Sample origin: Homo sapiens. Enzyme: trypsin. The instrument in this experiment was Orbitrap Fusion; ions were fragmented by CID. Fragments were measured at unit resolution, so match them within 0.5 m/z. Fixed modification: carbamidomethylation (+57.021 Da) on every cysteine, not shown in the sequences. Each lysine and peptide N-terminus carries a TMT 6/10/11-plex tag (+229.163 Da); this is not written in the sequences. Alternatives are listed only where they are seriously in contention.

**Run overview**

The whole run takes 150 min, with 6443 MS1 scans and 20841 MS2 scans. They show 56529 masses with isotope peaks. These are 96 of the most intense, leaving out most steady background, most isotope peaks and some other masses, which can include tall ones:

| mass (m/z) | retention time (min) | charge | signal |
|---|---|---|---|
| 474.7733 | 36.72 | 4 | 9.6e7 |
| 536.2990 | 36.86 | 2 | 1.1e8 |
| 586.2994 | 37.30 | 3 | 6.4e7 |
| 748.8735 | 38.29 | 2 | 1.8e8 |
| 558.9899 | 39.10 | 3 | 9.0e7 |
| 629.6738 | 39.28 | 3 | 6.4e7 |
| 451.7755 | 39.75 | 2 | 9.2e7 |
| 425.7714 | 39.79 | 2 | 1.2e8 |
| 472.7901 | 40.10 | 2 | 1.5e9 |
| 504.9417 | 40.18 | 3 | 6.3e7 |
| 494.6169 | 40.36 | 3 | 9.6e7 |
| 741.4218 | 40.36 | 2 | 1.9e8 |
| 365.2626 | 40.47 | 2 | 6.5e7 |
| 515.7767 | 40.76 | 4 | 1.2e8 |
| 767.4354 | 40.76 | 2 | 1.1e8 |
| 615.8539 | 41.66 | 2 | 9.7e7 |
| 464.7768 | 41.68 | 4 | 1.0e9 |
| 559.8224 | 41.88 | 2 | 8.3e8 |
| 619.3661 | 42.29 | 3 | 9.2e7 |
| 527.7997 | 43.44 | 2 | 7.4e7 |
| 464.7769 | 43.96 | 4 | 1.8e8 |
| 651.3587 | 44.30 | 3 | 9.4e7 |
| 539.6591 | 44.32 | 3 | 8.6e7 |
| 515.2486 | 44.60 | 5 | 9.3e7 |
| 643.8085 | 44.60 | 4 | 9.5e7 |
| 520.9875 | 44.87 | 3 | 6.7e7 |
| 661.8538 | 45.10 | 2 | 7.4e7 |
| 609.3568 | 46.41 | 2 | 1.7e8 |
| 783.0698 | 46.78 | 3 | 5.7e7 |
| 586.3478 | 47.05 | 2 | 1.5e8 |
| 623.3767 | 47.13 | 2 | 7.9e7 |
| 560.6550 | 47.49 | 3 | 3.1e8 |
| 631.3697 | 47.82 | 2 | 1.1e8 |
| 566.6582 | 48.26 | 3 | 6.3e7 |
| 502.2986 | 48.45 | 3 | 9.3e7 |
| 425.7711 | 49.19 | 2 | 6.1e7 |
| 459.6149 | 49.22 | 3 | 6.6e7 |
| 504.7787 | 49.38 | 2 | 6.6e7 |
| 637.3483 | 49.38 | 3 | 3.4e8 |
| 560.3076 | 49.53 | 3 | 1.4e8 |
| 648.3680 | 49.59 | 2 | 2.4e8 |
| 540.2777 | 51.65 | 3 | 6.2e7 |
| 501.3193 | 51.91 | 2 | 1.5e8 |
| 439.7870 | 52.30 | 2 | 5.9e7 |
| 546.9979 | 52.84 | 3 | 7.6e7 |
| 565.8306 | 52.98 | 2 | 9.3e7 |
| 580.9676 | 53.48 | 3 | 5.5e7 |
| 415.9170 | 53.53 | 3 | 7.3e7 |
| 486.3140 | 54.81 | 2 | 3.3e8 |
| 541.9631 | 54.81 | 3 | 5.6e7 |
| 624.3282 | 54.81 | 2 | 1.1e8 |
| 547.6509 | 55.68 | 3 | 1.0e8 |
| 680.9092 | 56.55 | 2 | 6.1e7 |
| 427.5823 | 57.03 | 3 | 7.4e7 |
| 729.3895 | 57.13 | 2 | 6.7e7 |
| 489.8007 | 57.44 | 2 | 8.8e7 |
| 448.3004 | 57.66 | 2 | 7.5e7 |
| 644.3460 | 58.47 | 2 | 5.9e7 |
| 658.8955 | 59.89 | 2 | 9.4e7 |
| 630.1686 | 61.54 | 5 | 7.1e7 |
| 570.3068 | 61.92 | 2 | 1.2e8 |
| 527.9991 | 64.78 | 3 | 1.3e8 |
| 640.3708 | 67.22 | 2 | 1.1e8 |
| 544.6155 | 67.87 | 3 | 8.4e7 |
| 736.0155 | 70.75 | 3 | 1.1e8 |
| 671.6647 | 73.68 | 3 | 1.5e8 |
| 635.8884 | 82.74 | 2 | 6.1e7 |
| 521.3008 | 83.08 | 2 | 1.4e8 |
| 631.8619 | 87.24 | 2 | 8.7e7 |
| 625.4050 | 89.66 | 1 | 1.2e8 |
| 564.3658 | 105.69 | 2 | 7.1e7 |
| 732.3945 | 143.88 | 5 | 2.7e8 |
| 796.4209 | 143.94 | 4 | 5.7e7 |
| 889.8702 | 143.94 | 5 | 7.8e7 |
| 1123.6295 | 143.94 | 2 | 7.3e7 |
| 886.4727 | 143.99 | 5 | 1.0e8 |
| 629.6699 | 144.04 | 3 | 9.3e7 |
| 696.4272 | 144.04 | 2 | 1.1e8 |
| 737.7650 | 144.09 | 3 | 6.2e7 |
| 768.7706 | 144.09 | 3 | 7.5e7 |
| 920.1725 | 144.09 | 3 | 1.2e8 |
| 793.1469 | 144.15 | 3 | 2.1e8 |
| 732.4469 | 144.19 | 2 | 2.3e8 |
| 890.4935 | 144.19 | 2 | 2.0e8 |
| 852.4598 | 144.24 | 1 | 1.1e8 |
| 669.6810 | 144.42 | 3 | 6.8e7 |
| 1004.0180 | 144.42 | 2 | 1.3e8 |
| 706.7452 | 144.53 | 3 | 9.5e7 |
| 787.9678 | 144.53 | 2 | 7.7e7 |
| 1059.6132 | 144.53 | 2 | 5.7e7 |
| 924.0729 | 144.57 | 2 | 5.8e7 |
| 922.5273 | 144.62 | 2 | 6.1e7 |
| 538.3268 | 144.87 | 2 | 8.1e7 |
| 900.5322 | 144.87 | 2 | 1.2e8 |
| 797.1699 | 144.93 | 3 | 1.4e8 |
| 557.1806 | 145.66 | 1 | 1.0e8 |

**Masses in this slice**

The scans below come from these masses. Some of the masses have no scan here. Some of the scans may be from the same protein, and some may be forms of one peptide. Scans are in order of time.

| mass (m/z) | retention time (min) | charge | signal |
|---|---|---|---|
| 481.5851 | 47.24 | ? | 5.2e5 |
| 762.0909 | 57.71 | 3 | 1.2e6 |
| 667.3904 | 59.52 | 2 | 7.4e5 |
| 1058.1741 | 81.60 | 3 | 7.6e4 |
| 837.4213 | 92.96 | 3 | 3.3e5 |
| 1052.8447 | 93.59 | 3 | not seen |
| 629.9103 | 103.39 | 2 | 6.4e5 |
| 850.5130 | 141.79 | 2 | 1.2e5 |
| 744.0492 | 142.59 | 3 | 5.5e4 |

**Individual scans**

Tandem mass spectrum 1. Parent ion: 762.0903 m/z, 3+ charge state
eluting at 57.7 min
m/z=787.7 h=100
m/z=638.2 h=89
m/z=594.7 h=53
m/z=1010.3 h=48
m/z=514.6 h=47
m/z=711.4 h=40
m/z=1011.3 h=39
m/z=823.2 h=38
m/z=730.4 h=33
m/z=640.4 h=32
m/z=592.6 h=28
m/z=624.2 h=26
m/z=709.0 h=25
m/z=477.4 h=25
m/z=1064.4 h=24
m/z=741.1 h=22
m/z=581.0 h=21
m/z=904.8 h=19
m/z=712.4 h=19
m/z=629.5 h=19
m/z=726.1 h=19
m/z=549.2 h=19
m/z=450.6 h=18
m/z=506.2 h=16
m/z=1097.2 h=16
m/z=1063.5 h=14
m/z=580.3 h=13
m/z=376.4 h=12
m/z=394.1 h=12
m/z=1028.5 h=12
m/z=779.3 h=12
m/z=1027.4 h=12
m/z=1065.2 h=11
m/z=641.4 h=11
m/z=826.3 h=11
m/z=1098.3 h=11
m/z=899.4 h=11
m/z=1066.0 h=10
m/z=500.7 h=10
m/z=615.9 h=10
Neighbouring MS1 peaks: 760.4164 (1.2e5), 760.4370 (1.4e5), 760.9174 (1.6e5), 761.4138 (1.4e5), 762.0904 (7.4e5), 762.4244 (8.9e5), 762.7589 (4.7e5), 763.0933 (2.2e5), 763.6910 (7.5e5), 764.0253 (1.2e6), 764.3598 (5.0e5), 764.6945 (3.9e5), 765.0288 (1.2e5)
Top candidate: KAGALQCSPSDAYTK
Match confidence: high, 99%
From: Talin-1 (TLN1, Q9Y490)
Marked peaks: 376.4: y1, 477.4: y2, 640.4: y3, 711.4: y4, 826.3: y5, 1010.3: y7, 506.2: y7++, 549.2: y8++, 394.1: b4++, 899.4: b5, 450.6: b5++, 514.6: b6++, 594.7: b7++, 638.2: b8++, 730.4: b10++, 787.7: b11++, 823.2: b12++, 904.8: b13++, 712.4: y4 13C, 1011.3: y7 13C

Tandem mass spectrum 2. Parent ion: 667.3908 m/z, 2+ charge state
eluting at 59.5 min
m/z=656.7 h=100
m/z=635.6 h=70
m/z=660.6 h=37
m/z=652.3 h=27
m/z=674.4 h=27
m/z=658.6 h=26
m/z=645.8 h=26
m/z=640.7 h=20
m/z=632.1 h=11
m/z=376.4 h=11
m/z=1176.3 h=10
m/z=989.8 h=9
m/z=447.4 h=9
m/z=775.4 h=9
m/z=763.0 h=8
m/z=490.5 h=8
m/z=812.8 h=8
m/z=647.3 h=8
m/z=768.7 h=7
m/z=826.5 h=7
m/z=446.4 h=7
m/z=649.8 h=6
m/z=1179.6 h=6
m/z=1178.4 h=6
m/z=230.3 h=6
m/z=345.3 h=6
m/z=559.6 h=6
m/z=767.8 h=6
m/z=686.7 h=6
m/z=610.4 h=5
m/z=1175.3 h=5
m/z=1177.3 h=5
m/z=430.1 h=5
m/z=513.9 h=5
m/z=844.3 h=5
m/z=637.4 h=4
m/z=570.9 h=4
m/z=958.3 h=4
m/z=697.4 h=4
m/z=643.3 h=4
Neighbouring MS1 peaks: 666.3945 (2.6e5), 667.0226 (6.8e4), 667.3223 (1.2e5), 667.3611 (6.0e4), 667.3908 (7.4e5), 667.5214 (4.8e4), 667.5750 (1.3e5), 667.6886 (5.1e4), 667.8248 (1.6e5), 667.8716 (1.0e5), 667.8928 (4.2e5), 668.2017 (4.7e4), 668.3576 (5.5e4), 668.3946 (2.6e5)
Top candidate: DTIN[Deamidated]GLNK
Match confidence: high, 99%
From: Peptide-N(4)-(N-acetyl-beta-glucosaminyl)asparagine amidase (NGLY1, Q96IV0)
Marked peaks: 376.4: y1, 490.5: y2, 660.6: y4, 775.4: y5, 989.8: y7, 345.3: b1, 446.4: b2, 559.6: b3, 674.4: b4, 826.5: b6-H2O, 658.6: parent-H2O++

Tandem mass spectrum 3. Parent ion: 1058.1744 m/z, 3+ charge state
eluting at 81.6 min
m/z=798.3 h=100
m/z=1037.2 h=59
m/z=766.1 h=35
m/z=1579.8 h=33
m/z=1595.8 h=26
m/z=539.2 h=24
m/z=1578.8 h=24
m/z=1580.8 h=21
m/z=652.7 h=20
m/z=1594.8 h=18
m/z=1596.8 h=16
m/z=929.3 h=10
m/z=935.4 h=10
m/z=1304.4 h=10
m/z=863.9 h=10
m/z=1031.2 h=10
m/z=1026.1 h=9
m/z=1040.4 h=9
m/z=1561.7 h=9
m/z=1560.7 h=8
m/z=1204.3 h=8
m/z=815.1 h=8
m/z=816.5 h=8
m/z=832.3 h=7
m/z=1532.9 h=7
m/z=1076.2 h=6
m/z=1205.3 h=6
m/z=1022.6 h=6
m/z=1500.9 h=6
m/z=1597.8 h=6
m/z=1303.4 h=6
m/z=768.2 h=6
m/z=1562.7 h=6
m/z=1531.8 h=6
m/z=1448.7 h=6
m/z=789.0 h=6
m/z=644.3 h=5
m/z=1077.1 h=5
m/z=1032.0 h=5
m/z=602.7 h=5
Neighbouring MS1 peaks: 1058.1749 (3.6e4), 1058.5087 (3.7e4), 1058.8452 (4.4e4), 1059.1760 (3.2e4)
Top candidate: SGASGPENFQVGSMPPAQQQITSGQM[Oxidation]HR
Match confidence: fairly high, 85%
From: Talin-1 (TLN1, Q9Y490)
Marked peaks: 644.3: y5, 832.3: y7, 1594.8: y14, 798.3: y14++, 863.9: y15++, 935.4: y17++, 929.3: b8, 1076.2: b9, 1204.3: b10, 602.7: b10++, 1303.4: b11, 1578.8: b14, 789.0: y14-H2O++, 1560.7: b14-H2O, 1040.4: y19-NH3++ or y19-H2O++, 1077.1: b9 13C, 1205.3: b10 13C, 1561.7: b14-H2O 13C

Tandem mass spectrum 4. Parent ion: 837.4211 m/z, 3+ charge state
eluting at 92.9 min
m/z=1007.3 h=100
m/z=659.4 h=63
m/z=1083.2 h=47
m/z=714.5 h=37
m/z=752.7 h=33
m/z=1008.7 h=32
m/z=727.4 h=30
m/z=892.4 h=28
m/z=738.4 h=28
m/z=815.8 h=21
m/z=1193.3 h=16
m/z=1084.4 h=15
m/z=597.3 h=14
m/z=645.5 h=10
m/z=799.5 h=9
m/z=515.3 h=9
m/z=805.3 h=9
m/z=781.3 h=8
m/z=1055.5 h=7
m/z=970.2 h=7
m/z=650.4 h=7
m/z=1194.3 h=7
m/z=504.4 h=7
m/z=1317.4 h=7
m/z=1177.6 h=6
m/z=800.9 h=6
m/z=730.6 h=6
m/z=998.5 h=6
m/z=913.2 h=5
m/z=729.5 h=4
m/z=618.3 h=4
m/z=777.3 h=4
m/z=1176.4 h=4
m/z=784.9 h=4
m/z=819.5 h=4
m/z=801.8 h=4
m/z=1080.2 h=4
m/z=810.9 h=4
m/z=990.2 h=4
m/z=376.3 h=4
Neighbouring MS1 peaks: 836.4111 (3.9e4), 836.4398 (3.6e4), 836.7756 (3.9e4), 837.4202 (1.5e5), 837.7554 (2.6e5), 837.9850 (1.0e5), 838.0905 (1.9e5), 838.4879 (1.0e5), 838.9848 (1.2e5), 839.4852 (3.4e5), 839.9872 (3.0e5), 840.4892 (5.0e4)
Top candidate: NGNPN[Deamidated]GEGLPHWPEYNQK
Match confidence: fairly high, 95%
From: Liver carboxylesterase 1 (CES1, P23141)
Marked peaks: 376.3: y1, 618.3: y3, 781.3: y4, 1007.3: y6, 1193.3: y7, 597.3: y7++, 714.5: y9++, 799.5: y11++, 892.4: y13++, 998.5: y15++, 1055.5: y16++, 515.3: b3, 727.4: b5, 913.2: b7, 970.2: b8, 1083.2: b9, 1317.4: b11, 659.4: b11++, 752.7: b12++, 800.9: b13++, 1176.4: y7-NH3, 1084.4: b9 13C, 1194.3: y7 13C

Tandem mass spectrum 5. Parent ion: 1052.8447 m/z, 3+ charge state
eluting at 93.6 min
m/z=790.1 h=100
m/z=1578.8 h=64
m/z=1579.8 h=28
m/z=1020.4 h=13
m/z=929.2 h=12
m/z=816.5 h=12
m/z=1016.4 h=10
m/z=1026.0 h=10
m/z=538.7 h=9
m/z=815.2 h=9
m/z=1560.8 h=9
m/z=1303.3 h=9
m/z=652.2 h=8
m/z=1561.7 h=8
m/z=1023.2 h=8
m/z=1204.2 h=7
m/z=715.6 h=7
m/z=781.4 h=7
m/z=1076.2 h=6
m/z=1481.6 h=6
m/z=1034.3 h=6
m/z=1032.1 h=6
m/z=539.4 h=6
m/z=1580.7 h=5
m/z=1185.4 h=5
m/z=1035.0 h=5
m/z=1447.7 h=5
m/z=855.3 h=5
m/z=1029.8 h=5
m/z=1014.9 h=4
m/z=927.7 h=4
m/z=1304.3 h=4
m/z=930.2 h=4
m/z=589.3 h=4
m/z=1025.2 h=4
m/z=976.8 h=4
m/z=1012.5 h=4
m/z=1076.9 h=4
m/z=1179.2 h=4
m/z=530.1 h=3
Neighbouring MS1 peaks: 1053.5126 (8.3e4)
Compared with scan 3, this peptide measures about 15.99 Da lighter. The peaks in common include that scan's b9, b10 and b11. Moved by the same mass: that scan's y7 to 816.5.
Top candidate: SGASGPENFQVGSMPPAQQQITSGQMHR
Match confidence: fairly high, 90%
From: Talin-1 (TLN1, Q9Y490)
Marked peaks: 816.5: y7, 1185.4: y10, 1481.6: y13, 855.3: y15++, 976.8: y18++, 589.3: b5, 815.2: b7, 1076.2: b9, 538.7: b9++, 1204.2: b10, 1303.3: b11, 1447.7: b13, 790.1: y14++ or b14++, 929.2: y8 or b8, 1578.8: y14 or b14, 1304.3: b11 13C

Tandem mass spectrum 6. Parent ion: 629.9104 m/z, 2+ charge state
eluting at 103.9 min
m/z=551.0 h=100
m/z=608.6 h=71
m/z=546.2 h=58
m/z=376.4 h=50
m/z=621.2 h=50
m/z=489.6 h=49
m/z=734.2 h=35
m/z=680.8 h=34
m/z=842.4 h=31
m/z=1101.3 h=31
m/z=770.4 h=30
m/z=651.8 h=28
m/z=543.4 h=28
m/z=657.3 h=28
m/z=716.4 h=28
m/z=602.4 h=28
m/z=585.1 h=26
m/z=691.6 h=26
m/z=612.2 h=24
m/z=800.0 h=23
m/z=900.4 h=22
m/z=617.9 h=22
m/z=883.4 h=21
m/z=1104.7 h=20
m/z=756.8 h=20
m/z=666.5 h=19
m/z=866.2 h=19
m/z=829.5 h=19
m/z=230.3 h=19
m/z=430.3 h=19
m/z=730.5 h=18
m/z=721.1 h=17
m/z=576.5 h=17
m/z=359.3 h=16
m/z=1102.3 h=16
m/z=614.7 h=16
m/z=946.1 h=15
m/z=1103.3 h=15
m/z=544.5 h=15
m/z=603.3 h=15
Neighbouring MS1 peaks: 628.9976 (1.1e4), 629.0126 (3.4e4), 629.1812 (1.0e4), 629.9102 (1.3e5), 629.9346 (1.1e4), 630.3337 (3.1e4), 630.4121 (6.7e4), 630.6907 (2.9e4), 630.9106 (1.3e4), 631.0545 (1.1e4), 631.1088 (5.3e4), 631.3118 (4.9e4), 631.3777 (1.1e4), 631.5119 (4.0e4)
Top candidate: EALNILK
Match confidence: low, 55%
Next best: EAINLLK [very low, 15%]; EALNLLK [very low, 15%]; EALNIIK [very low, 15%]
From: Protein furry homolog-like (FRYL, O94915) (or a close relative)
Marked peaks, assuming the first: 376.4: y1, 489.6: y2, 602.4: y3, 716.4: y4, 829.5: y5, 900.4: y6, 359.3: b1, 430.3: b2, 543.4: b3, 657.3: b4, 770.4: b5, 883.4: b6, 621.2: parent-H2O++

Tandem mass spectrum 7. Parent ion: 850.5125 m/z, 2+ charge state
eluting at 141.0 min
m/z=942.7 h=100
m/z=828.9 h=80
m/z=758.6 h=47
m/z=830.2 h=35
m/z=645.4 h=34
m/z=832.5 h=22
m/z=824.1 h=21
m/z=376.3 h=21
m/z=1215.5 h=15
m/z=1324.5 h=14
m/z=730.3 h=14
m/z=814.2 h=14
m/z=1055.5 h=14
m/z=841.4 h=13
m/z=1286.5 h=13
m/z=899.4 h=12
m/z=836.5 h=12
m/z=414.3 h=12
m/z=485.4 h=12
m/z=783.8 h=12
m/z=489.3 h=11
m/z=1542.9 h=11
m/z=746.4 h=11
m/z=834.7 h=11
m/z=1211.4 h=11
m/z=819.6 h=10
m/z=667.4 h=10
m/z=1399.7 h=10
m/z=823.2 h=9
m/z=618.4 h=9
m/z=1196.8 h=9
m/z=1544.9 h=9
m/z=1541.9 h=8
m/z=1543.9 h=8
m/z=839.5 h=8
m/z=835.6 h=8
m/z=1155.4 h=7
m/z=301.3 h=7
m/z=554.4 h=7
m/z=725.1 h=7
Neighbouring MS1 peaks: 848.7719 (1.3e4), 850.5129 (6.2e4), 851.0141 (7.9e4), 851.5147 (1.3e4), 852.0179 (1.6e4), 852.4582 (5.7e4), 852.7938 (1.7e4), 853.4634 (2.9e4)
Top candidate: ALACIPVQELK
Match confidence: high, 99%
From: Peptide-N(4)-(N-acetyl-beta-glucosaminyl)asparagine amidase (NGLY1, Q96IV0)
Marked peaks: 376.3: y1, 489.3: y2, 618.4: y3, 746.4: y4, 942.7: y6, 1055.5: y7, 1215.5: y8, 1286.5: y9, 1399.7: y10, 301.3: b1, 414.3: b2, 485.4: b3, 645.4: b4, 758.6: b5, 1211.4: b9, 1324.5: b10, 841.4: parent-H2O++

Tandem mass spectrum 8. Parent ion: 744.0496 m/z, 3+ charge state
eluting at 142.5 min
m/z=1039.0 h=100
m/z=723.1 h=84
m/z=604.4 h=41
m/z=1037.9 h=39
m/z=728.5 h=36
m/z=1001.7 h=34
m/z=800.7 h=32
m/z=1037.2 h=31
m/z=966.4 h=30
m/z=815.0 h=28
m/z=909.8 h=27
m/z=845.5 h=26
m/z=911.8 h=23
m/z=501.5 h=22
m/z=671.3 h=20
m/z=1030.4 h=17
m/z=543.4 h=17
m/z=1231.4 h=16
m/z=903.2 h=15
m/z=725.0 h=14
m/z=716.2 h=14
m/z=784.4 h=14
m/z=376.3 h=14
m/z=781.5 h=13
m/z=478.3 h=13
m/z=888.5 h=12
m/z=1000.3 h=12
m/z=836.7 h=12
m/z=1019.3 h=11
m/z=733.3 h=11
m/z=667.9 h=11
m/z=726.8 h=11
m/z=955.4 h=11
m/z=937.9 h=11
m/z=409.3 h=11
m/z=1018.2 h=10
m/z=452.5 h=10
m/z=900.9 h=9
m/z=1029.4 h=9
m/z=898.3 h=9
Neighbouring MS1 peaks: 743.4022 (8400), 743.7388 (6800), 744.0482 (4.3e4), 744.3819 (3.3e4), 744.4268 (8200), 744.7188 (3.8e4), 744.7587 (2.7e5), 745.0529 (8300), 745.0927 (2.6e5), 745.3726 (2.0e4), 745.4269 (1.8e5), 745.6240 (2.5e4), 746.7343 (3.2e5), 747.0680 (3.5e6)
Top candidate: DINLDSIIVDHQNDSFR
Match confidence: fairly high, 90%
From: Cytochrome b5 reductase 4 (CYB5R4, Q7L1T6)
Marked peaks: 409.3: y3, 452.5: y7++, 716.2: y12++, 800.7: b5, 733.3: b11++, 911.8: b14++, 955.4: b15++

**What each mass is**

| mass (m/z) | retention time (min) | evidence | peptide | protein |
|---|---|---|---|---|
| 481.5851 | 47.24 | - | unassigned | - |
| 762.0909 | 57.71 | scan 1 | KAGALQCSPSDAYTK | TLN1 |
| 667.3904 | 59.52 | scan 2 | DTIN[Deamidated]GLNK | NGLY1 |
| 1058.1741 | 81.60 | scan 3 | SGASGPENFQVGSMPPAQQQITSGQM[Oxidation]HR | TLN1 |
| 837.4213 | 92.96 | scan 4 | NGNPN[Deamidated]GEGLPHWPEYNQK | CES1 |
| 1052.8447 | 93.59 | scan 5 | SGASGPENFQVGSMPPAQQQITSGQMHR | TLN1 |
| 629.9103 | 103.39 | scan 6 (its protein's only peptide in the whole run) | EALNILK (I or L uncertain) | FRYL (or a close relative) (rests on one peptide) |
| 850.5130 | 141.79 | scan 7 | ALACIPVQELK | NGLY1 |
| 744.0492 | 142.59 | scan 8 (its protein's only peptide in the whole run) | DINLDSIIVDHQNDSFR | CYB5R4 (rests on one peptide) |

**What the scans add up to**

- Scans 1, 3 and 5: 2 peptides of Talin-1 (TLN1, Q9Y490). These scans cover residues 455-482 and 1933-1947 of its 2541 residues.
- Scans 2 and 7: 2 peptides of Peptide-N(4)-(N-acetyl-beta-glucosaminyl)asparagine amidase (NGLY1, Q96IV0). These scans cover residues 194-204 and 412-419 of its 654 residues.